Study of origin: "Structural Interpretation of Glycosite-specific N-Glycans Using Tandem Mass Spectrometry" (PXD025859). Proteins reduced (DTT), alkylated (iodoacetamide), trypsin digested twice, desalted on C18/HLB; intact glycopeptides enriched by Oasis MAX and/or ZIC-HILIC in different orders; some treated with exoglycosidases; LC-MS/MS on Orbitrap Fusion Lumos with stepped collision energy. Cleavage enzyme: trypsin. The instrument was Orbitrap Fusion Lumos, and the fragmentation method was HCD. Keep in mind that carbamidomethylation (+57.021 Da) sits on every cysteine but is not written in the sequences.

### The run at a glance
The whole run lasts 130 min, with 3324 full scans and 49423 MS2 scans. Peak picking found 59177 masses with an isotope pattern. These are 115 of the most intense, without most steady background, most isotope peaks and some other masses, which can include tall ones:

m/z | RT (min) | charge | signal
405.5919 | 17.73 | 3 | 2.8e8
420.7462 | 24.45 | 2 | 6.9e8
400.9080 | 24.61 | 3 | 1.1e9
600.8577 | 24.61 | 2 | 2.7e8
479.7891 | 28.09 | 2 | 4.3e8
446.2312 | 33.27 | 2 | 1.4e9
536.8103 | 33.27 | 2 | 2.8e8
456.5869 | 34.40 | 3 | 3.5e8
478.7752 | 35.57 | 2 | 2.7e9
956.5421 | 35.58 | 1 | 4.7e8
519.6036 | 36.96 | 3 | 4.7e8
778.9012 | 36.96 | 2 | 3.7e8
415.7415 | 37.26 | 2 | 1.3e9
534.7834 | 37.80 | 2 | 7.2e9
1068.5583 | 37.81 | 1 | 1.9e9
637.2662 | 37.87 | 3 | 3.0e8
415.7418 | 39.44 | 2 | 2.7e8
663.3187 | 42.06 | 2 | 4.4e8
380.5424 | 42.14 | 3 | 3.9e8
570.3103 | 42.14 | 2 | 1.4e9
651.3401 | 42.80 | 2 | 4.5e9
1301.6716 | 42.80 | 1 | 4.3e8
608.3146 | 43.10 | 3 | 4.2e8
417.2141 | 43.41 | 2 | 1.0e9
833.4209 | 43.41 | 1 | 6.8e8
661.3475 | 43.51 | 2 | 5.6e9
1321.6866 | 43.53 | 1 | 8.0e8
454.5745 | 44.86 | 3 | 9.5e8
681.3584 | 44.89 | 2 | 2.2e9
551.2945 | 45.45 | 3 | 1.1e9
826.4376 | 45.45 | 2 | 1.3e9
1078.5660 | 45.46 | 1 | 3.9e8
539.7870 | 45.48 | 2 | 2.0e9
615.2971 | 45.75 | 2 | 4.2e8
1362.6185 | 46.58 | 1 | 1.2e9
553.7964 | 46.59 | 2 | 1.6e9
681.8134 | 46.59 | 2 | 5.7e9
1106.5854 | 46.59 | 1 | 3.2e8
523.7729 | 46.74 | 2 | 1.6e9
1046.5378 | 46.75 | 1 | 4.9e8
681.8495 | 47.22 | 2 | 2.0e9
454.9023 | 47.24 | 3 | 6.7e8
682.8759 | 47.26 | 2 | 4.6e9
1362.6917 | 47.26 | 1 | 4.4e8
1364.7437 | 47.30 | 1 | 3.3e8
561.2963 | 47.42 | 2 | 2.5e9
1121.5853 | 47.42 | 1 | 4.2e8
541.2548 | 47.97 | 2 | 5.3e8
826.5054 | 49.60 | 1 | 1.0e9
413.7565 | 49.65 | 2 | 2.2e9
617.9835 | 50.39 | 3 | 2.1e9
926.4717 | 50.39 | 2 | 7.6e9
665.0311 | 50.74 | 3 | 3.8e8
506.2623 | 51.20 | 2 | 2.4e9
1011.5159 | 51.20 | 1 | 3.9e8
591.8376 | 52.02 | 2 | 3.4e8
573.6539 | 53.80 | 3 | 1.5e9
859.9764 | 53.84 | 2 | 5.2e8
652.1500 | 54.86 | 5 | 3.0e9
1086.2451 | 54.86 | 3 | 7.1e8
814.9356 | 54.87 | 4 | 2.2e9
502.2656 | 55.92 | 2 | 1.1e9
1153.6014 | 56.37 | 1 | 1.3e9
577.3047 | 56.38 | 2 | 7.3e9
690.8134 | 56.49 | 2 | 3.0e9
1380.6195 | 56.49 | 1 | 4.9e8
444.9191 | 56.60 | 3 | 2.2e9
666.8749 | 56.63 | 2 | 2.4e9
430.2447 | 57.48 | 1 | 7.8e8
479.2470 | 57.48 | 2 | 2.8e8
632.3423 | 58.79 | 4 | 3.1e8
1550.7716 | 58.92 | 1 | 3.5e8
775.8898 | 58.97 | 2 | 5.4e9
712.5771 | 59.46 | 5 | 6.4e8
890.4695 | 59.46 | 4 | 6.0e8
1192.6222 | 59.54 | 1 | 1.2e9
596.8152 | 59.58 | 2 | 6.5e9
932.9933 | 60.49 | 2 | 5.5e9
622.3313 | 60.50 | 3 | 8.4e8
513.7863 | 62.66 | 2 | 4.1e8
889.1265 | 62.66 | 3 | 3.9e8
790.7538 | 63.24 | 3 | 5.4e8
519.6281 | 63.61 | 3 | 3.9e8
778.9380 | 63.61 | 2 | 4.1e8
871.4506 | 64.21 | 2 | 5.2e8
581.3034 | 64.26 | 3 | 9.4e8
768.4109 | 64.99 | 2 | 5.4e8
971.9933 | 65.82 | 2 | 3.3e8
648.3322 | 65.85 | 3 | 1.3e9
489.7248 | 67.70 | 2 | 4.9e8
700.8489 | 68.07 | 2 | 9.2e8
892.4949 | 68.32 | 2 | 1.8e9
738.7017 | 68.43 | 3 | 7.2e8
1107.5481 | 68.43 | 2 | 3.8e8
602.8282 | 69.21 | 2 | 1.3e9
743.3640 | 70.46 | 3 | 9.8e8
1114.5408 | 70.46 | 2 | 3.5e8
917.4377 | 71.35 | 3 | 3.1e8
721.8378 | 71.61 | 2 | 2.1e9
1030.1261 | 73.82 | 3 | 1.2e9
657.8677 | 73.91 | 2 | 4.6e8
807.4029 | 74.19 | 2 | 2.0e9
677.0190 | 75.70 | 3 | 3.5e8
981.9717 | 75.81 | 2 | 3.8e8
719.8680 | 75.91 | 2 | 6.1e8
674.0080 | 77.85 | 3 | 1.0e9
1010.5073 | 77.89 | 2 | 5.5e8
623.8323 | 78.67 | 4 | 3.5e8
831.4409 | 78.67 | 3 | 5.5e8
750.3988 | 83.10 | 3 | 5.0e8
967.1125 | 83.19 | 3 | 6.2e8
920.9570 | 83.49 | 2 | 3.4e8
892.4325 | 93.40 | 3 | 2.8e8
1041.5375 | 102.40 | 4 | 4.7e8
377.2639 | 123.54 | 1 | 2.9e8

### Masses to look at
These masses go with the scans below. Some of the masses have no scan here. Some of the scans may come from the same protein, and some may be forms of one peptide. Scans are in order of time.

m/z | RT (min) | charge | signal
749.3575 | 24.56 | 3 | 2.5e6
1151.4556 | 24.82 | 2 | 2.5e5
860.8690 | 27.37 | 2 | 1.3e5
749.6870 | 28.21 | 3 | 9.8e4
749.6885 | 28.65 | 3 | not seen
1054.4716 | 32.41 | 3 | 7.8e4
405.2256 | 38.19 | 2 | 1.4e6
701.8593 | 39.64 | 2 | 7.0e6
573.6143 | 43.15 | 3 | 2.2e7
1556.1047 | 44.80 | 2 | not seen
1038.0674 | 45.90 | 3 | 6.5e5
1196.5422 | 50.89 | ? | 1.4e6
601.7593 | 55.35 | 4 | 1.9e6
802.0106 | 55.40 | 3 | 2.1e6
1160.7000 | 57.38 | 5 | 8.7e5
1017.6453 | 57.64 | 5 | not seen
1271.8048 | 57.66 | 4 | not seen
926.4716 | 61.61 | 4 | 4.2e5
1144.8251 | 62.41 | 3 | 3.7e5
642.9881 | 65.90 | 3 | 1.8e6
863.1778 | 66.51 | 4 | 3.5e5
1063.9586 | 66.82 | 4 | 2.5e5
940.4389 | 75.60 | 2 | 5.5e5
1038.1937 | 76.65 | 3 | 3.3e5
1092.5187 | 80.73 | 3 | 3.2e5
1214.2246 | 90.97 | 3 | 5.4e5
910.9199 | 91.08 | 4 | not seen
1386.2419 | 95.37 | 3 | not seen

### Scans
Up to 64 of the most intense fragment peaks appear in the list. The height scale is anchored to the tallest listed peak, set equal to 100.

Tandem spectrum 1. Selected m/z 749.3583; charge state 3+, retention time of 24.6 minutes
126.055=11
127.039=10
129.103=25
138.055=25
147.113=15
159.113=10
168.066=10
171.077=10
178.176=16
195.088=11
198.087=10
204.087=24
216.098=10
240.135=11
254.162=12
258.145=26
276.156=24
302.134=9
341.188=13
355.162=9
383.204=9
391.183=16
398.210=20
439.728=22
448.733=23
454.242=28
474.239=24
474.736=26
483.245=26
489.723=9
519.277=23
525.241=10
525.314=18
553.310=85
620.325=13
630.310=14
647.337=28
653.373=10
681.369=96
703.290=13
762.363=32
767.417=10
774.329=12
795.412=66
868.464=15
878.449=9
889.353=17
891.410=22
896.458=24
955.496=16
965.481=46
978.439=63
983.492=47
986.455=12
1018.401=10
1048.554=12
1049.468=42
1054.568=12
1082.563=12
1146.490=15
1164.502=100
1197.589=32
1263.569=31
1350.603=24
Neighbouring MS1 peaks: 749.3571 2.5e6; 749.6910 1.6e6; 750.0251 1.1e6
Interpreted peaks: [(147.113, "y1"), (276.156, "y2"), (391.183, "y3"), (519.277, "y4"), (647.337, "y5"), (762.363, "y6"), (891.410, "y7"), (978.439, "y8"), (489.723, "y8++"), (1049.468, "y9"), (525.241, "y9++"), (1164.502, "y10"), (1263.569, "y11"), (1350.603, "y12"), (254.162, "b2"), (383.204, "b3"), (454.242, "b4"), (553.310, "b5"), (681.369, "b6"), (341.188, "b6++"), (795.412, "b7"), (398.210, "b7++"), (896.458, "b8"), (448.733, "b8++"), (983.492, "b9"), (1082.563, "b10"), (1197.589, "b11"), (129.103, "y1-H2O"), (258.145, "y2-H2O"), (630.310, "y5-NH3"), (1146.490, "y10-H2O"), (878.449, "b8-H2O"), (439.728, "b8-H2O++"), (965.481, "b9-H2O"), (483.245, "b9-H2O++"), (525.314, "a5"), (653.373, "a6"), (767.417, "a7"), (868.464, "a8"), (955.496, "a9"), (1054.568, "a10"), (198.087, "internal NT-H2O"), (216.098, "internal NT"), (302.134, "internal SVD")]
Candidates:
* RPEAVQNTSVDASEDQKDEK - 99%
From: cGMP-dependent 3',5'-cyclic phosphodiesterase (Pde2a, Q922S4)

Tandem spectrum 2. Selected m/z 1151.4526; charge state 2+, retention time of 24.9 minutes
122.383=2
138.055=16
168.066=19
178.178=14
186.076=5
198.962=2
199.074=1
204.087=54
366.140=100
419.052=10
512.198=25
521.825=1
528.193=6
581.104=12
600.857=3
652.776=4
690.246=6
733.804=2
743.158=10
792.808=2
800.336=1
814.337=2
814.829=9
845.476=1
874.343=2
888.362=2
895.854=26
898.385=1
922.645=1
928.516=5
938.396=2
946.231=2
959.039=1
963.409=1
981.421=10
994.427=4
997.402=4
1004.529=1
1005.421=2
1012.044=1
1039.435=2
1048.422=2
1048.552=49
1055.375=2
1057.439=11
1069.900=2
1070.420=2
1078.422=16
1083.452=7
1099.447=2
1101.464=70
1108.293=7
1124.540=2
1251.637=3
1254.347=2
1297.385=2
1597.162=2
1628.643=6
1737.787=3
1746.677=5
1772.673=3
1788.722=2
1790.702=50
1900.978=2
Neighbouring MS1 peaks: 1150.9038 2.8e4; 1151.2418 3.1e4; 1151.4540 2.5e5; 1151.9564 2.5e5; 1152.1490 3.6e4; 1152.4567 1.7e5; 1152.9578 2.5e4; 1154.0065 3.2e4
Interpreted peaks: none made
Candidates: unassigned

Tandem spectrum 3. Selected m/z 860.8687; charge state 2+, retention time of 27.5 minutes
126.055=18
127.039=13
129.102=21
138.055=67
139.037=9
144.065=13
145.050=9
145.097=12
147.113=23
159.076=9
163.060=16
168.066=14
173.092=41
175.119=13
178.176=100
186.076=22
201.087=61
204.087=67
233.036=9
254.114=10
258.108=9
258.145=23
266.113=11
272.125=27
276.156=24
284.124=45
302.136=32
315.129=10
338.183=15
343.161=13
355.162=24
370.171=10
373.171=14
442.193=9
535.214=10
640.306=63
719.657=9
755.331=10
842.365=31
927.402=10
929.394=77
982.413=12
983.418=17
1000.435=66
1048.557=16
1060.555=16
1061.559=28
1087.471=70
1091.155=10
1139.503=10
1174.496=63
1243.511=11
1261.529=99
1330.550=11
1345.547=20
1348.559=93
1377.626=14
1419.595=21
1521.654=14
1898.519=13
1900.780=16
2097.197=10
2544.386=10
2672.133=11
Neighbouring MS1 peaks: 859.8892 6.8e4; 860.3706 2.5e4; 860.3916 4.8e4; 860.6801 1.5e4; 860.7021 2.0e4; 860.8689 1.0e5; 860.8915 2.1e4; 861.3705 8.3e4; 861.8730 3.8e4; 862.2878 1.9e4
Interpreted peaks: [(175.119, "y1"), (338.183, "y2"), (640.306, "y5"), (755.331, "y6"), (842.365, "y7"), (929.394, "y8"), (1000.435, "y9"), (1087.471, "y10"), (1174.496, "y11"), (1261.529, "y12"), (1348.559, "y13"), (1419.595, "y14"), (201.087, "b2"), (302.136, "b3"), (373.171, "b4"), (982.413, "y9-H2O"), (1243.511, "y12-H2O"), (1330.550, "y13-H2O"), (284.124, "b3-H2O"), (355.162, "b4-H2O"), (442.193, "b5-H2O"), (173.092, "a2"), (159.076, "internal AS")]
Candidates:
* AETASSSSASSDSSQYR - 99%
From: Phospholipid phosphatase-related protein type 3 (Plppr3, Q7TPB0)

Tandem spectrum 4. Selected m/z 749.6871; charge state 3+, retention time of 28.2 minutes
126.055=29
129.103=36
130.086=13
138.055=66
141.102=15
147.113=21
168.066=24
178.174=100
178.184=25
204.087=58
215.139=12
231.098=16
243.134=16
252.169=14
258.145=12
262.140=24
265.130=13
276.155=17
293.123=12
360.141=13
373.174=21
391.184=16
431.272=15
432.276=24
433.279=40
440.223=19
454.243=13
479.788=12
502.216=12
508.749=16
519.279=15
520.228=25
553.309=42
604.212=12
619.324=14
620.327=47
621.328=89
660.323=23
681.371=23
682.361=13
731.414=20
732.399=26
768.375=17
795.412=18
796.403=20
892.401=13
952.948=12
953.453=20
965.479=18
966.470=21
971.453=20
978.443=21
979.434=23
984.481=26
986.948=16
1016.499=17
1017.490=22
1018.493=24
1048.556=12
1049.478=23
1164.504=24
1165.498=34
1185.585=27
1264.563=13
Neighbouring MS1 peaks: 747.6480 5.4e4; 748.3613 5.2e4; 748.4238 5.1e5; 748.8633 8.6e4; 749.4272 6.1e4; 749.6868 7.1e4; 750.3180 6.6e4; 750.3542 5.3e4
Relative to scan 1, the neutral mass is about 0.99 Da heavier. The peaks in common include that scan's b6, y1, y2, y3, y4, y8, y9 and y10. Shifted by that mass: scan 1's b7 to 796.403, b9 to 984.481.
Interpreted peaks: [(147.113, "y1"), (276.155, "y2"), (391.184, "y3"), (519.279, "y4"), (978.443, "y8"), (1049.478, "y9"), (1164.504, "y10"), (454.243, "b4"), (553.309, "b5"), (681.371, "b6"), (796.403, "b7"), (984.481, "b9"), (129.103, "y1-H2O"), (130.086, "y1-NH3"), (258.145, "y2-H2O"), (373.174, "y3-H2O"), (440.223, "b8-H2O++"), (966.470, "b9-H2O"), (1165.498, "y10 iso1")]
Candidates:
* RPEAVQN[Deamidated]TSVDASEDQKDEK - 75%
* RPEAVQ[Deamidated]NTSVDASEDQKDEK - 15%
Positional isomers that this scan does not fully resolve.
From: cGMP-dependent 3',5'-cyclic phosphodiesterase (Pde2a, Q922S4)

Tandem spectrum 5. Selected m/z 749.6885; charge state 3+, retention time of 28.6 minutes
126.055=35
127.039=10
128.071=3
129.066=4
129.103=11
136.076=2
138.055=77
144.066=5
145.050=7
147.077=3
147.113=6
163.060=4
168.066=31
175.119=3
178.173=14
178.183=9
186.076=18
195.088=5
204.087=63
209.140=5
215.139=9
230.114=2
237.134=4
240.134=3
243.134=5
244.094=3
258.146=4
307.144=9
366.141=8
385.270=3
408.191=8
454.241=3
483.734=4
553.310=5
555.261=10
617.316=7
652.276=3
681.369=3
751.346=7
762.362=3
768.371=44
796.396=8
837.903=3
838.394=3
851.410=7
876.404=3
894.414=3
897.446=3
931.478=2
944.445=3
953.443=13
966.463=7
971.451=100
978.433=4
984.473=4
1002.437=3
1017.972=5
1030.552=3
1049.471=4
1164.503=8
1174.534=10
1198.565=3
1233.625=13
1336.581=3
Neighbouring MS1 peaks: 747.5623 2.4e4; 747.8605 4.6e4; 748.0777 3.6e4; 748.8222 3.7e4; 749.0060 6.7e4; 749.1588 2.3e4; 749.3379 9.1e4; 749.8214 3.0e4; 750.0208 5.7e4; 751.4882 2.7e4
Against scan 1, the neutral mass is about 0.99 Da heavier. Shared peaks include that scan's b4, b5, b6, y1, y6, y8, y9 and y10. Moved by the same mass: scan 1's b7 to 796.396, b8 to 897.446, b9 to 984.473, b11 to 1198.565.
Interpreted peaks: [(147.113, "y1"), (762.362, "y6"), (978.433, "y8"), (1049.471, "y9"), (1164.503, "y10"), (454.241, "b4"), (553.310, "b5"), (681.369, "b6"), (796.396, "b7"), (897.446, "b8"), (984.473, "b9"), (1198.565, "b11"), (129.103, "y1-H2O"), (258.146, "y2-H2O"), (237.134, "b2-NH3"), (966.463, "b9-H2O"), (483.734, "b9-H2O++")]
Candidates:
* RPEAVQN[Deamidated]TSVDASEDQKDEK - 85%
* something else - 15%
From: cGMP-dependent 3',5'-cyclic phosphodiesterase (Pde2a, Q922S4)

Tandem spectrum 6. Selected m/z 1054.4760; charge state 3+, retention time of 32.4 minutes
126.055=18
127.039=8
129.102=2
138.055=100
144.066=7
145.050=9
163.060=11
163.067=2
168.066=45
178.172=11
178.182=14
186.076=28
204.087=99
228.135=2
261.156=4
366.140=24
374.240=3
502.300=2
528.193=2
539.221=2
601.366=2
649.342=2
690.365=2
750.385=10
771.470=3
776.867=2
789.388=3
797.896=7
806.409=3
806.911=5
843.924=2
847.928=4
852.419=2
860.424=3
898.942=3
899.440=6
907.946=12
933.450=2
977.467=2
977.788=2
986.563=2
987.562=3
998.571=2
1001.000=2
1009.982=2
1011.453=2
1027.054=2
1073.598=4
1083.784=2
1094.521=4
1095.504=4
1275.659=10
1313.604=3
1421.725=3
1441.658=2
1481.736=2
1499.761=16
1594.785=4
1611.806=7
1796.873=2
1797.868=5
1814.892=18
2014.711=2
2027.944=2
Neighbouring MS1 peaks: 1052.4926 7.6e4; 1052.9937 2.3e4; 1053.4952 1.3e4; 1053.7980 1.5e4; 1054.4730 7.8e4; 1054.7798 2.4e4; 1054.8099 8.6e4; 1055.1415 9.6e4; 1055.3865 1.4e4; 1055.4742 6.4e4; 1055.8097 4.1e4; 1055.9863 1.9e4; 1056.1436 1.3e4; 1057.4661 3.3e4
Interpreted peaks: [(261.156, "y2"), (374.240, "y3"), (502.300, "y4"), (601.366, "y5"), (771.470, "y7"), (986.563, "y10"), (1073.598, "y11"), (539.221, "b5"), (1011.453, "b11"), (129.102, "y1-H2O"), (138.055, "HexNAc fragment"), (144.066, "HexNAc fragment"), (168.066, "HexNAc-2H2O"), (186.076, "HexNAc-H2O"), (204.087, "HexNAc"), (366.140, "HexHexNAc"), (528.193, "Hex2HexNAc"), (806.409, "Y0++"), (907.946, "Y1++"), (1611.806, "Y0"), (1814.892, "Y1"), (228.135, "internal VQ"), (806.911, "Y0++ iso1")]
Candidates:
* EASNHSSGAGLVQINK, glycosylated (about 1550 Da of glycan, composition uncertain) - 90%
From: Cation-dependent mannose-6-phosphate receptor (M6pr, P24668)

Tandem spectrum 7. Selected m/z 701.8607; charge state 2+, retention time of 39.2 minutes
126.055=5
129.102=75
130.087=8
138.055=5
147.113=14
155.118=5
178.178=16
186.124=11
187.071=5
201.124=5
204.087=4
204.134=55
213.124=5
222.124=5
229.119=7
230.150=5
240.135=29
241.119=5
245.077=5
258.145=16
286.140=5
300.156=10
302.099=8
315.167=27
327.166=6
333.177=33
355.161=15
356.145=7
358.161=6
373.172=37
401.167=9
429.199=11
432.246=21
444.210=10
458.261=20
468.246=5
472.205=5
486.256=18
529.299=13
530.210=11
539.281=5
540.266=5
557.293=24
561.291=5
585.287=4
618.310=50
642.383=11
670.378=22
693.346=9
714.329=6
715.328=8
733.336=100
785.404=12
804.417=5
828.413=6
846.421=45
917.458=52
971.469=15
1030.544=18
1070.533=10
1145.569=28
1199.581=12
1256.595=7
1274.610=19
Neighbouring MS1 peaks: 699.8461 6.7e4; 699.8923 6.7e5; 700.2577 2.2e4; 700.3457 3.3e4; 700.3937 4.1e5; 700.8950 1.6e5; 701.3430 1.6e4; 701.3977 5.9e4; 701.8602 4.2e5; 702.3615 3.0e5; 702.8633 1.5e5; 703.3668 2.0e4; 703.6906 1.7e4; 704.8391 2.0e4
Interpreted peaks: [(147.113, "y1"), (204.134, "y2"), (333.177, "y3"), (432.246, "y4"), (561.291, "y5"), (618.310, "y6"), (733.336, "y7"), (846.421, "y8"), (917.458, "y9"), (1030.544, "y10"), (1145.569, "y11"), (1274.610, "y12"), (258.145, "b2"), (373.172, "b3"), (486.256, "b4"), (557.293, "b5"), (670.378, "b6"), (785.404, "b7"), (971.469, "b9"), (1070.533, "b10"), (1199.581, "b11"), (1256.595, "b12"), (129.102, "y1-H2O"), (130.087, "y1-NH3"), (186.124, "y2-H2O"), (315.167, "y3-H2O"), (715.328, "y7-H2O"), (828.413, "y8-H2O"), (240.135, "b2-H2O"), (241.119, "b2-NH3"), (355.161, "b3-H2O"), (356.145, "b3-NH3"), (468.246, "b4-H2O"), (539.281, "b5-H2O"), (540.266, "b5-NH3"), (230.150, "a2"), (458.261, "a4"), (529.299, "a5"), (642.383, "a6"), (693.346, "prec-NH3++"), (187.071, "internal GE"), (201.124, "internal DI-CO"), (229.119, "internal DI"), (245.077, "internal ED"), (286.140, "internal IN[Deamidated]G"), (300.156, "internal DIA"), (302.099, "internal N[Deamidated]GE"), (358.161, "internal EDI"), (401.167, "internal N[Deamidated]GEV"), (429.199, "internal EDIA")]
Candidates:
* KEDIAIN[Deamidated]GEVEGK - 99%
From: Neurofilament medium polypeptide (Nefm, P08553)

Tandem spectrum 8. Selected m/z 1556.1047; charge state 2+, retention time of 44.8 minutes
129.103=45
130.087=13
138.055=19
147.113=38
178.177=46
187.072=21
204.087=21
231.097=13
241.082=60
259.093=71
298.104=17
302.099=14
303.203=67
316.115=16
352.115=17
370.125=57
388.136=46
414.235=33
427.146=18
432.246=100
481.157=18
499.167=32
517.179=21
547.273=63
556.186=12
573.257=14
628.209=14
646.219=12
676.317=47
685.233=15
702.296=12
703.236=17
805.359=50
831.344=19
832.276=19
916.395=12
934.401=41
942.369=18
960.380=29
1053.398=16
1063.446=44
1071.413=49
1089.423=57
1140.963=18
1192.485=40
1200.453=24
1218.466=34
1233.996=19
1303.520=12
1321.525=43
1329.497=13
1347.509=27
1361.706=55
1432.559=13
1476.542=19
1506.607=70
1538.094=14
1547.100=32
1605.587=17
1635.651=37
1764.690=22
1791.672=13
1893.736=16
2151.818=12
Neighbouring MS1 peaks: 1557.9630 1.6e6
Interpreted peaks: [(147.113, "y1"), (303.203, "y3"), (432.246, "y4"), (547.273, "y5"), (676.317, "y6"), (805.359, "y7"), (934.401, "y8"), (1063.446, "y9"), (1192.485, "y10"), (1321.525, "y11"), (1506.607, "y13"), (1635.651, "y14"), (1764.690, "y15"), (1893.736, "y16"), (2151.818, "y18"), (259.093, "b2"), (388.136, "b3"), (517.179, "b4"), (646.219, "b5"), (703.236, "b6"), (960.380, "b8"), (1089.423, "b9"), (1218.466, "b10"), (1347.509, "b11"), (1476.542, "b12"), (1605.587, "b13"), (129.103, "y1-H2O"), (130.087, "y1-NH3"), (414.235, "y4-H2O"), (916.395, "y8-H2O"), (1303.520, "y11-H2O"), (1432.559, "y12-NH3"), (241.082, "b2-H2O"), (370.125, "b3-H2O"), (499.167, "b4-H2O"), (628.209, "b5-H2O"), (685.233, "b6-H2O"), (942.369, "b8-H2O"), (1071.413, "b9-H2O"), (1200.453, "b10-H2O"), (1329.497, "b11-H2O"), (231.097, "a2"), (1547.100, "prec-H2O++"), (187.072, "internal EG"), (298.104, "internal EEG-H2O"), (302.099, "internal DEG"), (316.115, "internal EEG")]
Candidates:
* EEEEEGEKEEEEEGQEEEEEEDEGVK - 99%
From: Neurofilament medium polypeptide (Nefm, P08553)

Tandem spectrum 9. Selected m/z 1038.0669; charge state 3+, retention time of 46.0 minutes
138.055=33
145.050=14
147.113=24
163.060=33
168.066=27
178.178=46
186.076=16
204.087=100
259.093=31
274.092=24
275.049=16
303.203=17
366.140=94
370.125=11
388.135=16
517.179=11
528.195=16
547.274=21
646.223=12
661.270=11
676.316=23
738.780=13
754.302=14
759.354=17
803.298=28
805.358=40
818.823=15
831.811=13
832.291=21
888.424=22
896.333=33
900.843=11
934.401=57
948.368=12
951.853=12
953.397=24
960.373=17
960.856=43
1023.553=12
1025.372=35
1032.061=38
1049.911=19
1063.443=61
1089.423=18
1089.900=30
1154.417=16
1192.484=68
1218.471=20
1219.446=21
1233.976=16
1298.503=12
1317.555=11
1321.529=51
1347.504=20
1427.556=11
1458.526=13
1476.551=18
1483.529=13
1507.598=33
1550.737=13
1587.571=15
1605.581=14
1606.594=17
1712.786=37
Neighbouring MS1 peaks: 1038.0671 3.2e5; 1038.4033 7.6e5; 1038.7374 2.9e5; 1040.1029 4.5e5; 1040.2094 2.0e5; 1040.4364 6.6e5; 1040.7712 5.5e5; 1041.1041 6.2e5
Compared with scan 8, this peptide measures about 0.98 Da heavier. Recurring here: that scan's y3, y5, y6, y7, y8, y9, y10 and y11. Shifted by that mass: that scan's y13 to 1507.598.
Interpreted peaks: [(147.113, "y1"), (303.203, "y3"), (547.274, "y5"), (676.316, "y6"), (805.358, "y7"), (934.401, "y8"), (1063.443, "y9"), (1192.484, "y10"), (1321.529, "y11"), (661.270, "y11++"), (1507.598, "y13"), (754.302, "y13++"), (818.823, "y14++"), (1233.976, "y21++"), (1298.503, "y22++"), (1427.556, "y24++"), (259.093, "b2"), (388.135, "b3"), (517.179, "b4"), (646.223, "b5"), (832.291, "b7"), (960.373, "b8"), (1089.423, "b9"), (1218.471, "b10"), (1347.504, "b11"), (1476.551, "b12"), (738.780, "b12++"), (1605.581, "b13"), (803.298, "b13++"), (831.811, "b14++"), (896.333, "b15++"), (960.856, "b16++"), (1025.372, "b17++"), (1089.900, "b18++"), (1154.417, "b19++"), (1483.529, "b25++"), (370.125, "b3-H2O"), (1458.526, "b12-H2O"), (1587.571, "b13-H2O"), (951.853, "b16-H2O++"), (1032.061, "prec-H2O+++"), (1606.594, "b13 iso1")]
Candidates:
* EEEEEGEKEEEEEGQ[Deamidated]EEEEEEDEGVK - 98%
From: Neurofilament medium polypeptide (Nefm, P08553)

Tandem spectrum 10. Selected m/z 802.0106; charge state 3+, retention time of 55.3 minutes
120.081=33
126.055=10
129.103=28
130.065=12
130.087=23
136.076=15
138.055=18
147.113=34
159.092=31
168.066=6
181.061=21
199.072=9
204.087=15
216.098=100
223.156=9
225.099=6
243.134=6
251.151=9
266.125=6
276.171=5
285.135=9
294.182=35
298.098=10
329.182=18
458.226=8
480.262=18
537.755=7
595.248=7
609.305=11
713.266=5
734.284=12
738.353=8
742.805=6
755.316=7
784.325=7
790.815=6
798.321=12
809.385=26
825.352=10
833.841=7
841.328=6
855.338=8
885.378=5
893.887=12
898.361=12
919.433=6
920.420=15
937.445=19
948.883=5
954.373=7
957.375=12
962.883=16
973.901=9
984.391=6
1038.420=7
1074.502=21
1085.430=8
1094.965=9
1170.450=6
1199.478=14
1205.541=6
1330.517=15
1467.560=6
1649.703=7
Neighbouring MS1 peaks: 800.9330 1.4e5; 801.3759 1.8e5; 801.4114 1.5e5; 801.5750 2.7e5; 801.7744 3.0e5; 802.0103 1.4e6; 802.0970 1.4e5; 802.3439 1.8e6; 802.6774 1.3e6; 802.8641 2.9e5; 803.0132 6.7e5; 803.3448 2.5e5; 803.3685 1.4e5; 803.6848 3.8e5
Interpreted peaks: [(147.113, "y1"), (294.182, "y2"), (480.262, "y3"), (609.305, "y4"), (738.353, "y5"), (809.385, "y6"), (937.445, "y7"), (1074.502, "y8"), (537.755, "y8++"), (1205.541, "y9"), (1649.703, "y13"), (825.352, "y13++"), (893.887, "y14++"), (973.901, "y15++"), (1038.420, "y16++"), (1094.965, "y17++"), (216.098, "b2"), (329.182, "b3"), (458.226, "b4"), (755.316, "b6"), (957.375, "b8"), (1085.430, "b9"), (1199.478, "b10"), (1330.517, "b11"), (798.321, "b13++"), (833.841, "b14++"), (898.361, "b15++"), (962.883, "b16++"), (129.103, "y1-H2O"), (130.087, "y1-NH3"), (276.171, "y2-H2O"), (919.433, "y7-H2O"), (920.420, "y7-NH3"), (885.378, "y14-NH3++"), (199.072, "b2-NH3"), (954.373, "b16-NH3++"), (225.099, "internal HS"), (243.134, "internal LE"), (266.125, "internal HQ"), (298.098, "internal CH"), (120.081, "imm. F"), (159.092, "imm. W")]
Candidates:
* SQLECHSDQNMHQAEEWFK - 99%
From: Neurofilament medium polypeptide (Nefm, P08553)

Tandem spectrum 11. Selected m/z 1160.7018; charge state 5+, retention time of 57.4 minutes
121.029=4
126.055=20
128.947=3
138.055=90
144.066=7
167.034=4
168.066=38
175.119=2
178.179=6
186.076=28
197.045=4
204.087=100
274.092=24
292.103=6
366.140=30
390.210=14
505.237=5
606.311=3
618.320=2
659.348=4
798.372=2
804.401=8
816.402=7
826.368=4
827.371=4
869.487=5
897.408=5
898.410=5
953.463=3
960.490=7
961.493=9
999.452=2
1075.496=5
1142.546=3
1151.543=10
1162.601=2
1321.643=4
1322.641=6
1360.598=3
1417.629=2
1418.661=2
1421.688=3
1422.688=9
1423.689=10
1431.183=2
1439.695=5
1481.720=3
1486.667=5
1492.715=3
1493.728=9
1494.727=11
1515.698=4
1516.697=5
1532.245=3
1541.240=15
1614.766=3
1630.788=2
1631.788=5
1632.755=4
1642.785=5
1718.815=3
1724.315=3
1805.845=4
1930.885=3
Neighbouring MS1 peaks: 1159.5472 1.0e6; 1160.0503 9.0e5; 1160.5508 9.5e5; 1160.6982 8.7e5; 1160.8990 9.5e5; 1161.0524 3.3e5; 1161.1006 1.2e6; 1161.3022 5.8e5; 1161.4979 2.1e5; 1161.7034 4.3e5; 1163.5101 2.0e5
Interpreted peaks: [(606.311, "y5"), (961.493, "y8"), (1322.641, "y11"), (816.402, "b7"), (953.463, "b8"), (138.055, "HexNAc fragment"), (144.066, "HexNAc fragment"), (168.066, "HexNAc-2H2O"), (186.076, "HexNAc-H2O"), (204.087, "HexNAc"), (274.092, "NeuAc-H2O"), (292.103, "NeuAc"), (366.140, "HexHexNAc"), (1439.695, "Y0++"), (1541.240, "Y1++"), (1642.785, "Y2++")]
Candidates:
* VFFGEHVHGATINFTMENQIHQHGK carrying about 2920 Da of N-glycan of unsettled composition, taking the precursor as the M+1 isotope peak - 90%
From: Synaptic vesicle glycoprotein 2B (Sv2b, Q8BG39)

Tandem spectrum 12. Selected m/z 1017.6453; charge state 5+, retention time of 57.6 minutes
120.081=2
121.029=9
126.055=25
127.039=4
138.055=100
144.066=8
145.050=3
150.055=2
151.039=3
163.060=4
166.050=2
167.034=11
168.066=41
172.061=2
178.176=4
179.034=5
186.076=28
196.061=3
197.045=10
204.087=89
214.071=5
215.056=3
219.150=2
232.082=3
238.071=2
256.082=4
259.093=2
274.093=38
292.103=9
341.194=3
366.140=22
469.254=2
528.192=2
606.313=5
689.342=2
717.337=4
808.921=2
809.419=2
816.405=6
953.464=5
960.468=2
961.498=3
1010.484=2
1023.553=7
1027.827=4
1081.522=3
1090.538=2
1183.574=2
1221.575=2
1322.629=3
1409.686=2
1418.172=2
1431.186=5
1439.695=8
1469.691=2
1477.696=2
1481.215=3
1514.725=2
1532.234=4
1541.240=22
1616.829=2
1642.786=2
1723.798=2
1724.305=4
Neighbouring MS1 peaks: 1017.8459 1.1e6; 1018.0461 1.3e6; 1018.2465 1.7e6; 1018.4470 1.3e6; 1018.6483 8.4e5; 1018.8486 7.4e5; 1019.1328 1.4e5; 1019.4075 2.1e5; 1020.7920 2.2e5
Interpreted peaks: [(341.194, "y3"), (469.254, "y4"), (606.313, "y5"), (961.498, "y8"), (1090.538, "y9"), (1221.575, "y10"), (1322.629, "y11"), (1469.691, "y12"), (717.337, "b6"), (816.405, "b7"), (953.464, "b8"), (1010.484, "b9"), (1081.522, "b10"), (1409.686, "b13"), (219.150, "a2"), (689.342, "a6"), (138.055, "HexNAc fragment"), (144.066, "HexNAc fragment"), (168.066, "HexNAc-2H2O"), (186.076, "HexNAc-H2O"), (204.087, "HexNAc"), (274.093, "NeuAc-H2O"), (292.103, "NeuAc"), (366.140, "HexHexNAc"), (528.192, "Hex2HexNAc"), (1027.827, "Y1+++"), (1439.695, "Y0++"), (1541.240, "Y1++"), (1642.786, "Y2++"), (1723.798, "Y3++"), (120.081, "imm. F"), (1724.305, "Y3++ iso1")]
Candidates:
* VFFGEHVHGATINFTMENQIHQHGK carrying about 2206 Da of N-glycan of unsettled composition - 90%
From: Synaptic vesicle glycoprotein 2B (Sv2b, Q8BG39)

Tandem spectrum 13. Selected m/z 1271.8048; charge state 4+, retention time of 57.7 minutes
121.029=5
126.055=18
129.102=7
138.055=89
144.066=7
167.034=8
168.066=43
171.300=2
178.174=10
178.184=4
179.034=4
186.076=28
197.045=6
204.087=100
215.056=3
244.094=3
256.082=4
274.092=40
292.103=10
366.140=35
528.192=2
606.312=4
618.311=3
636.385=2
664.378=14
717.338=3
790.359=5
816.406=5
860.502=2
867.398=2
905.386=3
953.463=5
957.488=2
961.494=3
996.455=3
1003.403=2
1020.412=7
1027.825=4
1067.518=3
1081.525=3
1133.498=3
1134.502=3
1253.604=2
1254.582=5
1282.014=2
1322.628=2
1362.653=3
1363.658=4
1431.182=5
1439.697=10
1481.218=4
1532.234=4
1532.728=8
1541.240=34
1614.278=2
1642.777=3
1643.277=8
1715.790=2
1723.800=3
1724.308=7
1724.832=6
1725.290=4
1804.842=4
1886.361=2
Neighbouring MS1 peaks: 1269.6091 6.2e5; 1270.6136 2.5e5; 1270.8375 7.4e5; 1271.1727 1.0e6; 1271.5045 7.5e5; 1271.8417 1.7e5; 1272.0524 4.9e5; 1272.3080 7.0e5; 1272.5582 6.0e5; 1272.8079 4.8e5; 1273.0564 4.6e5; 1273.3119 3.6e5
Interpreted peaks: [(606.312, "y5"), (961.494, "y8"), (1322.628, "y11"), (717.338, "b6"), (816.406, "b7"), (953.463, "b8"), (1081.525, "b10"), (129.102, "y1-H2O"), (138.055, "HexNAc fragment"), (144.066, "HexNAc fragment"), (168.066, "HexNAc-2H2O"), (186.076, "HexNAc-H2O"), (204.087, "HexNAc"), (274.092, "NeuAc-H2O"), (292.103, "NeuAc"), (366.140, "HexHexNAc"), (528.192, "Hex2HexNAc"), (1027.825, "Y1+++"), (1439.697, "Y0++"), (1541.240, "Y1++"), (1614.278, "Y1+Fuc++"), (1642.777, "Y2++"), (1723.800, "Y3++"), (1804.842, "Y4++"), (244.094, "internal EN"), (1643.277, "Y2++ iso1"), (1724.308, "Y3++ iso1")]
Candidates:
* VFFGEHVHGATINFTMENQIHQHGK carrying about 2206 Da of N-glycan of unsettled composition - 90%
From: Synaptic vesicle glycoprotein 2B (Sv2b, Q8BG39)

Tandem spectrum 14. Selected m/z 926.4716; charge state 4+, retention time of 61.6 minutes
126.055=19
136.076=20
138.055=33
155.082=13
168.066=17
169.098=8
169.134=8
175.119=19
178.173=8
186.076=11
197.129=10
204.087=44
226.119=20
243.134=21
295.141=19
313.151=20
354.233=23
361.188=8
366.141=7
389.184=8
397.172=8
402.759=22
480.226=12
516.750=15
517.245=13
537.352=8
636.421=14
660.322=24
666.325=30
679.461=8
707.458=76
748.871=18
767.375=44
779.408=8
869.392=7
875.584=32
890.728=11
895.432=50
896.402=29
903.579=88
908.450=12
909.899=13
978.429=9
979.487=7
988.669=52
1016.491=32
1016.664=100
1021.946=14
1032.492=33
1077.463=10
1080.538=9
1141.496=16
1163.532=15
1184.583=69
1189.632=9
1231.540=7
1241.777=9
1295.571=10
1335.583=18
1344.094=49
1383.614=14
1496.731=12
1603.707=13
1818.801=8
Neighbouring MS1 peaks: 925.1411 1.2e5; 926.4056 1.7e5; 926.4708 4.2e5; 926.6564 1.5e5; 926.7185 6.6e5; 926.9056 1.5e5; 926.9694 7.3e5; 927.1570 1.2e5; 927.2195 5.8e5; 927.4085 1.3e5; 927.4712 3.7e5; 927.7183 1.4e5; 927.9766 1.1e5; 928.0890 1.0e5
Interpreted peaks: [(175.119, "y1"), (480.226, "y4"), (666.325, "y6"), (767.375, "y7"), (895.432, "y8"), (1032.492, "y9"), (516.750, "y9++"), (1163.532, "y10"), (1383.614, "y12"), (1603.707, "y14"), (1818.801, "y16"), (909.899, "y16++"), (978.429, "y17++"), (1021.946, "y18++"), (1231.540, "y21++"), (1295.571, "y23++"), (1344.094, "y24++"), (896.402, "y24+++"), (537.352, "b5"), (636.421, "b6"), (707.458, "b7"), (354.233, "b7++"), (402.759, "b8++"), (903.579, "b9"), (1016.664, "b10"), (1241.777, "b13"), (979.487, "b27+++"), (1077.463, "y19-NH3++"), (1141.496, "y20-NH3++"), (1335.583, "y24-NH3++"), (679.461, "a7"), (875.584, "a9"), (988.669, "a10"), (155.082, "internal PG"), (169.098, "internal AP"), (169.134, "internal PV-CO"), (197.129, "internal PV"), (226.119, "internal PGA"), (389.184, "internal PGAY"), (517.245, "internal PGAYQ"), (136.076, "imm. Y")]
Candidates:
* RPGIIVAPVLPGAYQQSHSQGYGYMHQTSVSSMR - 99%
From: LIM zinc-binding domain-containing Nebulette (Nebl, Q9DC07)

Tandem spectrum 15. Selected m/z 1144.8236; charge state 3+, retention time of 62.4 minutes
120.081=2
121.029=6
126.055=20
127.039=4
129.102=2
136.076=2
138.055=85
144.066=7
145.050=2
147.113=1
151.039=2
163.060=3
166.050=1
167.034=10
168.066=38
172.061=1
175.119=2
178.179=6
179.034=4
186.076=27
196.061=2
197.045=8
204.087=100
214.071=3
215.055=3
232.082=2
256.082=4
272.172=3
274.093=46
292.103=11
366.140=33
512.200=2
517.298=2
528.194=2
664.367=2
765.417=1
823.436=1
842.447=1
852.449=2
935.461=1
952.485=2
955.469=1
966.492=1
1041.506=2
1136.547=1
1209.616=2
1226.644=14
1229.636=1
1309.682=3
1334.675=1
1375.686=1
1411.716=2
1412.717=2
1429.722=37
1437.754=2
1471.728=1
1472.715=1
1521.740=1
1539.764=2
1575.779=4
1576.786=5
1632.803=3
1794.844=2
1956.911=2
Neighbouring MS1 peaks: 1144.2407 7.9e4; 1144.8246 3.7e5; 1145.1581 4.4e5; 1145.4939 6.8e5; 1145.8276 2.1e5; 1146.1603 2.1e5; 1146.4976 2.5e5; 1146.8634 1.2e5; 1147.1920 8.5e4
Interpreted peaks: [(147.113, "y1"), (517.298, "y4"), (664.367, "y5"), (765.417, "y6"), (852.449, "y7"), (966.492, "y8"), (823.436, "b7"), (952.485, "b8"), (129.102, "y1-H2O"), (935.461, "b8-NH3"), (138.055, "HexNAc fragment"), (144.066, "HexNAc fragment"), (168.066, "HexNAc-2H2O"), (186.076, "HexNAc-H2O"), (204.087, "HexNAc"), (274.093, "NeuAc-H2O"), (292.103, "NeuAc"), (366.140, "HexHexNAc"), (512.200, "HexHexNAcFuc"), (528.194, "Hex2HexNAc"), (1226.644, "Y0"), (1429.722, "Y1"), (1575.779, "Y1+Fuc"), (1632.803, "Y2"), (1794.844, "Y3"), (1956.911, "Y4"), (120.081, "imm. F"), (1576.786, "Y1+Fuc iso1")]
Candidates:
* FINSTFLEQK, glycosylated (about 2206 Da of glycan, composition uncertain) - 90%
From: Synaptic vesicle glycoprotein 2B (Sv2b, Q8BG39)

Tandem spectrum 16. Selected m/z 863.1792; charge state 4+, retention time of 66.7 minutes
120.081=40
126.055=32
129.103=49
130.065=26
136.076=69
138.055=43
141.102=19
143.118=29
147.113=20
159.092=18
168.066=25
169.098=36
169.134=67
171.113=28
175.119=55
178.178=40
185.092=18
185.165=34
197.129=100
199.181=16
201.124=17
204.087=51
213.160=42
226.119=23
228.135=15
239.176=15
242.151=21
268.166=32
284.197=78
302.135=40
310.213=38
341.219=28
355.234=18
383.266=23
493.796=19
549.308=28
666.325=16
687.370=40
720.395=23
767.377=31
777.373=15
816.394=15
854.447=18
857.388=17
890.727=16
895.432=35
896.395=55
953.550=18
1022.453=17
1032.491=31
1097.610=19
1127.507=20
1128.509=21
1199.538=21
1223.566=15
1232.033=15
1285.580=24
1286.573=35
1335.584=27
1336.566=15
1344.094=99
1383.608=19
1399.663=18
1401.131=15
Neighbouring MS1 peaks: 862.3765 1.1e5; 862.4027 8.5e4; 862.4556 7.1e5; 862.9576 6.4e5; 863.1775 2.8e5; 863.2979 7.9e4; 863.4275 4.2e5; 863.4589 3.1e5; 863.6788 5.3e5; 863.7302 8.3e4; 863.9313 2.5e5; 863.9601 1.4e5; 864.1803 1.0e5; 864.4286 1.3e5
Relative to scan 14, the neutral mass is about 253.17 Da lighter. Shared peaks include scan 14's y1, y6, y7, y8, y9, y12, y24++ and y24+++.
Interpreted peaks: [(175.119, "y1"), (666.325, "y6"), (767.377, "y7"), (895.432, "y8"), (1032.491, "y9"), (1383.608, "y12"), (1344.094, "y24++"), (896.395, "y24+++"), (171.113, "b2"), (284.197, "b3"), (383.266, "b4"), (1335.584, "y24-NH3++"), (143.118, "a2"), (226.119, "internal PGA"), (268.166, "internal VAP"), (310.213, "internal PVL"), (136.076, "imm. Y")]
Candidates:
* GIIVAPVLPGAYQQSHSQGYGYMHQTSVSSMR - 90%
From: LIM zinc-binding domain-containing Nebulette (Nebl, Q9DC07)

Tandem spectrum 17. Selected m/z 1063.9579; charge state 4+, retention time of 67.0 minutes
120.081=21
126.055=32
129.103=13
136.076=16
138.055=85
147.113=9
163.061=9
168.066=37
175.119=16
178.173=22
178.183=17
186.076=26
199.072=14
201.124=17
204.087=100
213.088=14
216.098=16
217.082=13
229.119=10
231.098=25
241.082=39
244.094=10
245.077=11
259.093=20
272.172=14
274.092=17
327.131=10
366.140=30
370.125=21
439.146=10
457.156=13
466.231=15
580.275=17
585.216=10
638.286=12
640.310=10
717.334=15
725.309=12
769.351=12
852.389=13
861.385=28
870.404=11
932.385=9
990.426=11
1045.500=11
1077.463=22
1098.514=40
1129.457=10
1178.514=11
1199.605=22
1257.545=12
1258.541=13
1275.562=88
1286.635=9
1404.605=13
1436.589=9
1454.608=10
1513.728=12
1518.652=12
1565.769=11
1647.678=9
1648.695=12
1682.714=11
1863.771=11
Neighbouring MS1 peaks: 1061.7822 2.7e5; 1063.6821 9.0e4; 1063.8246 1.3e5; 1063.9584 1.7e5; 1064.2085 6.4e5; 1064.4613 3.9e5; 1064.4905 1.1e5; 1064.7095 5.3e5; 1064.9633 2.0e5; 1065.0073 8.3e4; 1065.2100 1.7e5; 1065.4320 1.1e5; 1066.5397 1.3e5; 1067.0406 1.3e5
Interpreted peaks: [(147.113, "y1"), (466.231, "y4"), (580.275, "y5"), (717.334, "y6"), (861.385, "y8"), (990.426, "y9"), (1077.463, "y10"), (1178.514, "y11"), (1275.562, "y12"), (638.286, "y12++"), (1404.605, "y13"), (1518.652, "y14"), (1647.678, "y15"), (1863.771, "y17"), (932.385, "y17++"), (259.093, "b2"), (129.103, "y1-H2O"), (1257.545, "y12-H2O"), (1258.541, "y12-NH3"), (241.082, "b2-H2O"), (370.125, "b3-H2O"), (457.156, "b4-H2O"), (585.216, "b5-H2O"), (1454.608, "b12-H2O"), (1682.714, "b14-H2O"), (231.098, "a2"), (199.072, "internal ES-H2O"), (201.124, "internal ID-CO"), (216.098, "internal SQ"), (217.082, "internal ES"), (229.119, "internal ID"), (244.094, "internal EN"), (245.077, "internal DE"), (640.310, "internal PLYHE"), (769.351, "internal PLYHEE"), (120.081, "imm. F"), (136.076, "imm. Y"), (1648.695, "y15 iso1")]
Candidates:
* EEESQPLYHEETIDLGGDEFASEENEPTSEGSHNFGDK - 90%
From: Trafficking protein particle complex subunit 12 (Trappc12, Q8K2L8)

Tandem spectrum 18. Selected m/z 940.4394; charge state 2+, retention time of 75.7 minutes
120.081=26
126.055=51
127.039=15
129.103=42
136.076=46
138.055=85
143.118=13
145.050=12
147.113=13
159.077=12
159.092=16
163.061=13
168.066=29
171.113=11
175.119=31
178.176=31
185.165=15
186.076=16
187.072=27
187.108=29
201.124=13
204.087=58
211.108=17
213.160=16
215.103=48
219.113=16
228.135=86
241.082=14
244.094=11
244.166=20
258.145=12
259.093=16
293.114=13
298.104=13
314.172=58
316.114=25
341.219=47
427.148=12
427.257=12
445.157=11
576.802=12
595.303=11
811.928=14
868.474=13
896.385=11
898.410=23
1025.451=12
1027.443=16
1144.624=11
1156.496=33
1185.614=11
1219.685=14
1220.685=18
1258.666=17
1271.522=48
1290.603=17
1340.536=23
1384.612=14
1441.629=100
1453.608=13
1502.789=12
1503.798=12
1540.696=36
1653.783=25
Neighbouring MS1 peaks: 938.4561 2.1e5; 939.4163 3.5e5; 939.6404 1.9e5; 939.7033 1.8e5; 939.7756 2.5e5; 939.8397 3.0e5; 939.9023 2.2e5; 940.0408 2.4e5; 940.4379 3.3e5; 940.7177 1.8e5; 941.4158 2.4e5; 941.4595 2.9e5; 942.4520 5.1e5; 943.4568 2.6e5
Interpreted peaks: [(147.113, "y1"), (896.385, "y7"), (1340.536, "y11"), (215.103, "b2"), (314.172, "b3"), (427.257, "b4"), (129.103, "y1-H2O"), (258.145, "y2-H2O"), (187.108, "a2")]
Candidates:
* DVVLIDDDVECTMVEK - 90%
From: Protein kinase C delta type (Prkcd, P28867)

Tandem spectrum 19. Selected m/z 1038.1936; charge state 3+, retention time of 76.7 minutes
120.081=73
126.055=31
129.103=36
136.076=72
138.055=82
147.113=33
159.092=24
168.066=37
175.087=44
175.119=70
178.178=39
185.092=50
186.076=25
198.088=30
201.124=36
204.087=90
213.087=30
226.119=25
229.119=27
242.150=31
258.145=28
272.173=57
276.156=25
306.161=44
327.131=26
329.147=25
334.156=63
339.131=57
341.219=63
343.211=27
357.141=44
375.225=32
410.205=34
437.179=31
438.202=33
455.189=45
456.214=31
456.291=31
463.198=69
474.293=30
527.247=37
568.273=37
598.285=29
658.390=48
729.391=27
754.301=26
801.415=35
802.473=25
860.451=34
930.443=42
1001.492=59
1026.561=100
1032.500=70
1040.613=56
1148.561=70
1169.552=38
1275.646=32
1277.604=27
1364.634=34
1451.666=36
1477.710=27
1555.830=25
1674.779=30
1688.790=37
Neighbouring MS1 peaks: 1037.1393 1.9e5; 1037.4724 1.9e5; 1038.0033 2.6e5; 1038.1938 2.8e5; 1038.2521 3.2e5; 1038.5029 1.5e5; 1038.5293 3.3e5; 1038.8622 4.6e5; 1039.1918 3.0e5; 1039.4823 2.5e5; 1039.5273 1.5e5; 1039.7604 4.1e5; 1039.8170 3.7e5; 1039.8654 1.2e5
Interpreted peaks: [(147.113, "y1"), (276.156, "y2"), (375.225, "y3"), (474.293, "y4"), (802.473, "y7"), (1275.646, "y11"), (1477.710, "y13"), (129.103, "y1-H2O"), (258.145, "y2-H2O"), (213.087, "b2-H2O"), (357.141, "b4-H2O"), (456.214, "b5-H2O"), (527.247, "b6-H2O"), (598.285, "b7-H2O"), (242.150, "internal VAA"), (341.219, "internal LQV")]
Candidates:
* ETGSVAAVILVHCGQLSDSEEQSLQVVEK - 90%
From: cGMP-dependent 3',5'-cyclic phosphodiesterase (Pde2a, Q922S4)

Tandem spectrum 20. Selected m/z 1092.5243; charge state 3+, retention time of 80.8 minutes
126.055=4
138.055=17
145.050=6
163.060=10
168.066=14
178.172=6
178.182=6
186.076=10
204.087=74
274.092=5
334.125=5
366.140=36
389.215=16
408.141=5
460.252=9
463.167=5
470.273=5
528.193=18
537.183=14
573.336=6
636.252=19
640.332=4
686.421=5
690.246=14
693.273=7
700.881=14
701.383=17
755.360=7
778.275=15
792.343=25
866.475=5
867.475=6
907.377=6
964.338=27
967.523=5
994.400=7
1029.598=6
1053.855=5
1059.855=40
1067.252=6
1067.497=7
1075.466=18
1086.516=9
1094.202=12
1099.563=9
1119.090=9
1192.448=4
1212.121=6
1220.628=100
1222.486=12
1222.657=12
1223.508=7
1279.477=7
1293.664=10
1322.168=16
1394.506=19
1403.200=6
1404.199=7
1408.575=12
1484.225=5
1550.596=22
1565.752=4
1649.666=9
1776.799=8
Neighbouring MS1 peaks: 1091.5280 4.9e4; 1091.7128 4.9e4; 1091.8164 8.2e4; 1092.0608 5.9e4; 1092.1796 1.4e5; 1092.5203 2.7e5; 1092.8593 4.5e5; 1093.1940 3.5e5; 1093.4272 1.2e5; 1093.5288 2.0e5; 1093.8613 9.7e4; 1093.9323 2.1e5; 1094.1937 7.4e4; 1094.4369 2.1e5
Interpreted peaks: [(389.215, "y3"), (460.252, "y4"), (573.336, "y5"), (686.421, "y6"), (1029.598, "y9"), (640.332, "b6"), (755.360, "b7"), (138.055, "HexNAc fragment"), (168.066, "HexNAc-2H2O"), (186.076, "HexNAc-H2O"), (204.087, "HexNAc"), (366.140, "HexHexNAc"), (528.193, "Hex2HexNAc"), (1119.090, "Y0++"), (1220.628, "Y1++"), (1293.664, "Y1+Fuc++"), (1322.168, "Y2++"), (1403.200, "Y3++"), (1484.225, "Y4++")]
Candidates:
* LEPNSVDPEN[Glycan:HexNAc2Hex3Fuc1]ITEILIANQK - 90%
From: BDNF/NT-3 growth factors receptor (Ntrk2, P15209)

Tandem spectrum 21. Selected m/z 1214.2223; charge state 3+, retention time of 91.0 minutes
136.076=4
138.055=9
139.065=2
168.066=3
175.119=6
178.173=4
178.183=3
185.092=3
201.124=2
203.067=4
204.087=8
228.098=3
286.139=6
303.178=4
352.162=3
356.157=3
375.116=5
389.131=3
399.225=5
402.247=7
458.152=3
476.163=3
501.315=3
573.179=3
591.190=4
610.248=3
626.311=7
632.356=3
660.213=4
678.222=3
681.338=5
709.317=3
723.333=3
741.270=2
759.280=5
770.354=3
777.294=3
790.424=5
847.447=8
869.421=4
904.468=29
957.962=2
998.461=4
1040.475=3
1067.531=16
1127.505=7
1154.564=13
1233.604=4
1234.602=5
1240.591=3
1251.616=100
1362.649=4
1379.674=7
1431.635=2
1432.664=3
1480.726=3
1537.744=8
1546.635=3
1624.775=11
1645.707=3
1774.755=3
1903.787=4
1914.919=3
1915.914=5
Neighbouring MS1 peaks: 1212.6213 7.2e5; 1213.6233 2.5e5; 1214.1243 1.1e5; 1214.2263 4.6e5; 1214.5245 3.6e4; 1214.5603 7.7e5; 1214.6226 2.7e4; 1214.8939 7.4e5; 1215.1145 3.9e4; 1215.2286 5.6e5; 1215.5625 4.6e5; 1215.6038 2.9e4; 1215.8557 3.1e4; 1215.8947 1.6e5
Interpreted peaks: [(175.119, "y1"), (303.178, "y2"), (402.247, "y3"), (501.315, "y4"), (632.356, "y5"), (790.424, "y7"), (847.447, "y8"), (904.468, "y9"), (1067.531, "y10"), (1154.564, "y11"), (1251.616, "y12"), (626.311, "y12++"), (1379.674, "y13"), (1480.726, "y14"), (1537.744, "y15"), (1624.775, "y16"), (203.067, "b2"), (375.116, "b4"), (476.163, "b5"), (591.190, "b6"), (678.222, "b7"), (777.294, "b8"), (1546.635, "b15"), (1645.707, "b16"), (1774.755, "b17"), (1903.787, "b18"), (1233.604, "y12-H2O"), (1362.649, "y13-NH3"), (681.338, "y13-H2O++"), (458.152, "b5-H2O"), (573.179, "b6-H2O"), (660.213, "b7-H2O"), (759.280, "b8-H2O"), (185.092, "internal PS"), (201.124, "internal IS"), (352.162, "internal VHD"), (389.131, "internal DGDT"), (136.076, "imm. Y"), (1234.602, "y12-H2O iso1")]
Candidates:
* SDGDTDSVSTMVVHDVEEISGTQPSYGGGTMVVQR - 99%
From: Misshapen-like kinase 1 (Mink1, Q9JM52)

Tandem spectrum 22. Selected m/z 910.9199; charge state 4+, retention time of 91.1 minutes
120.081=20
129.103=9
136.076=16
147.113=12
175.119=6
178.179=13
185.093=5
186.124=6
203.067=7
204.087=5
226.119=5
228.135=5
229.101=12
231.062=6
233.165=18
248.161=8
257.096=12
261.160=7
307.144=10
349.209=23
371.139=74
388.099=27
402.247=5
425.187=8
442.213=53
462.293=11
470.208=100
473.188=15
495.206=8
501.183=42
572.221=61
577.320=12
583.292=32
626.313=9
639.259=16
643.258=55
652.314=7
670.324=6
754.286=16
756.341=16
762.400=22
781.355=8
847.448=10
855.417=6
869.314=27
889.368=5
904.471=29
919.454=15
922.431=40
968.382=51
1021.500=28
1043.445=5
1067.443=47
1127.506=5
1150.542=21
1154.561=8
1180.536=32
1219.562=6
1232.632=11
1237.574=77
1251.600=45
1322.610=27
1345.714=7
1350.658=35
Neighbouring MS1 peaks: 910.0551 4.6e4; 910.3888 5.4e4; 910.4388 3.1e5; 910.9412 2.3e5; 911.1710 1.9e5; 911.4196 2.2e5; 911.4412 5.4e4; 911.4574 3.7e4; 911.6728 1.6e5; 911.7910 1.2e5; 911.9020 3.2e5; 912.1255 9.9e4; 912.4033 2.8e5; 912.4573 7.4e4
The same neutral mass as scan 21, in a different charge state and at about the same time. The peaks in common include that scan's b2, y1, y3, y8, y9, y11 and y12++.
Interpreted peaks: [(175.119, "y1"), (402.247, "y3"), (847.448, "y8"), (904.471, "y9"), (1154.561, "y11"), (626.313, "y12++"), (203.067, "b2"), (1043.445, "b20-H2O++"), (136.076, "imm. Y")]
Candidates:
* SDGDTDSVSTMVVHDVEEISGTQPSYGGGTMVVQR - 60%
* something else - 40%
From: Misshapen-like kinase 1 (Mink1, Q9JM52), if the peptide is right

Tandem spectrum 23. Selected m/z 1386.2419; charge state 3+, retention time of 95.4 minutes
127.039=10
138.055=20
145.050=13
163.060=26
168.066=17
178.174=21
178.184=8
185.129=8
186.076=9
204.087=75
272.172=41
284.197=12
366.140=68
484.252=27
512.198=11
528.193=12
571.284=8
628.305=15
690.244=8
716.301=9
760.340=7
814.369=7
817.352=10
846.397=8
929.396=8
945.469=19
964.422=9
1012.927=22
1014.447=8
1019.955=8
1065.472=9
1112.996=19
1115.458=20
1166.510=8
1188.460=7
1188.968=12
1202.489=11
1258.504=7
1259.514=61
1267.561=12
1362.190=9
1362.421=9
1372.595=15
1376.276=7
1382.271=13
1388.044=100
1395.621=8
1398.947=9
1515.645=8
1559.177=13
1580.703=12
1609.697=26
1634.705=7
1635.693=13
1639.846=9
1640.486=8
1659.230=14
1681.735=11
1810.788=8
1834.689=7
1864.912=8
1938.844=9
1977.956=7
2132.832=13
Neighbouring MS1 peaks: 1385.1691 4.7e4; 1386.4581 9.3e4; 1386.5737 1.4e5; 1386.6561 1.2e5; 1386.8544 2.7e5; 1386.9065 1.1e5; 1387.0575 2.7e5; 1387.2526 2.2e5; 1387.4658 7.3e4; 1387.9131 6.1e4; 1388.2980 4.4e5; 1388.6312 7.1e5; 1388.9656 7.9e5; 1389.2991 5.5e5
Interpreted peaks: [(272.172, "y2"), (484.252, "y4"), (571.284, "y5"), (628.305, "y6"), (814.369, "y8"), (929.396, "y9"), (1115.458, "y11"), (1202.489, "y12"), (1259.514, "y13"), (1372.595, "y14"), (760.340, "y15++"), (1634.705, "y16"), (1012.927, "y19++"), (185.129, "b2"), (284.197, "b3"), (1014.447, "b9"), (1258.504, "b11"), (2132.832, "b19")]
Candidates:
* ALVPEMEDEDEEDDSEDAINEFDFLGSGEDGEGSPDPR - 90%
From: Striatin-4 (Strn4, P58404)

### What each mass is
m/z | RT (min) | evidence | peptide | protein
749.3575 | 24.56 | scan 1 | RPEAVQNTSVDASEDQKDEK | Pde2a
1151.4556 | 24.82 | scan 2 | unknown | -
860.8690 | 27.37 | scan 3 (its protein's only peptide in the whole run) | AETASSSSASSDSSQYR | Plppr3 (rests on one peptide)
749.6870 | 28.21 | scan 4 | RPEAVQN[Deamidated]TSVDASEDQKDEK (site uncertain) | Pde2a
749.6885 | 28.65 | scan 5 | RPEAVQN[Deamidated]TSVDASEDQKDEK | Pde2a
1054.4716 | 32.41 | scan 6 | EASNHSSGAGLVQINK carrying about 1550 Da of N-glycan of unsettled composition | M6pr
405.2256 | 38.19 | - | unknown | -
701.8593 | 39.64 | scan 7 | KEDIAIN[Deamidated]GEVEGK | Nefm
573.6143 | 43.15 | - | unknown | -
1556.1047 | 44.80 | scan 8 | EEEEEGEKEEEEEGQEEEEEEDEGVK | Nefm
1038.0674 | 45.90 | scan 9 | EEEEEGEKEEEEEGQ[Deamidated]EEEEEEDEGVK | Nefm
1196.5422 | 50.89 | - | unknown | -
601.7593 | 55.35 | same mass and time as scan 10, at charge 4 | SQLECHSDQNMHQAEEWFK | Nefm
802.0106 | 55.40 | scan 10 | SQLECHSDQNMHQAEEWFK | Nefm
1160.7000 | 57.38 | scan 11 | VFFGEHVHGATINFTMENQIHQHGK with an N-glycan of about 2920 Da, composition not settled, taking the precursor as the M+1 isotope peak | Sv2b
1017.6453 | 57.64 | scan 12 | VFFGEHVHGATINFTMENQIHQHGK plus an N-glycan near 2206 Da; its composition is open | Sv2b
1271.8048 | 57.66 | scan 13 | VFFGEHVHGATINFTMENQIHQHGK carrying about 2206 Da of N-glycan of unsettled composition | Sv2b
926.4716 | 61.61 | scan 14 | RPGIIVAPVLPGAYQQSHSQGYGYMHQTSVSSMR | Nebl
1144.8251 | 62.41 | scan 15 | FINSTFLEQK plus an N-glycan near 2206 Da; its composition is open | Sv2b
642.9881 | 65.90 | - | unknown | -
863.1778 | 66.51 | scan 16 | GIIVAPVLPGAYQQSHSQGYGYMHQTSVSSMR | Nebl
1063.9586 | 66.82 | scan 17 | EEESQPLYHEETIDLGGDEFASEENEPTSEGSHNFGDK | Trappc12
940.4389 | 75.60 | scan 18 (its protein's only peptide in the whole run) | DVVLIDDDVECTMVEK | Prkcd (rests on one peptide)
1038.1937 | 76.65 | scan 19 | ETGSVAAVILVHCGQLSDSEEQSLQVVEK | Pde2a
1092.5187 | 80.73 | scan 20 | LEPNSVDPEN[Glycan:HexNAc2Hex3Fuc1]ITEILIANQK | Ntrk2
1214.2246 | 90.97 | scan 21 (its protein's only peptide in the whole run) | SDGDTDSVSTMVVHDVEEISGTQPSYGGGTMVVQR | Mink1 (rests on one peptide)
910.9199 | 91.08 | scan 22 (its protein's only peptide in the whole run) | SDGDTDSVSTMVVHDVEEISGTQPSYGGGTMVVQR (uncertain) | Mink1, if the peptide is right (rests on one peptide)
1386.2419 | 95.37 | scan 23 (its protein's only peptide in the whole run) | ALVPEMEDEDEEDDSEDAINEFDFLGSGEDGEGSPDPR | Strn4 (rests on one peptide)

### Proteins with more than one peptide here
- Scans 1, 4, 5 and 19: 2 peptides of cGMP-dependent 3',5'-cyclic phosphodiesterase (Pde2a, Q922S4). These scans cover residues 152-180 and 196-215 of its 939 residues.
- Scans 7, 8, 9 and 10: 3 peptides of Neurofilament medium polypeptide (Nefm, P08553). These scans cover residues 273-291, 511-536 and 729-741 of its 848 residues.
- Scans 11, 12, 13 and 15: 2 peptides of Synaptic vesicle glycoprotein 2B (Sv2b, Q8BG39). These scans cover residues 429-453 and 514-523 of its 683 residues.
- Scans 14 and 16: 2 peptides of LIM zinc-binding domain-containing Nebulette (Nebl, Q9DC07). These scans cover residues 171-204 of its 270 residues.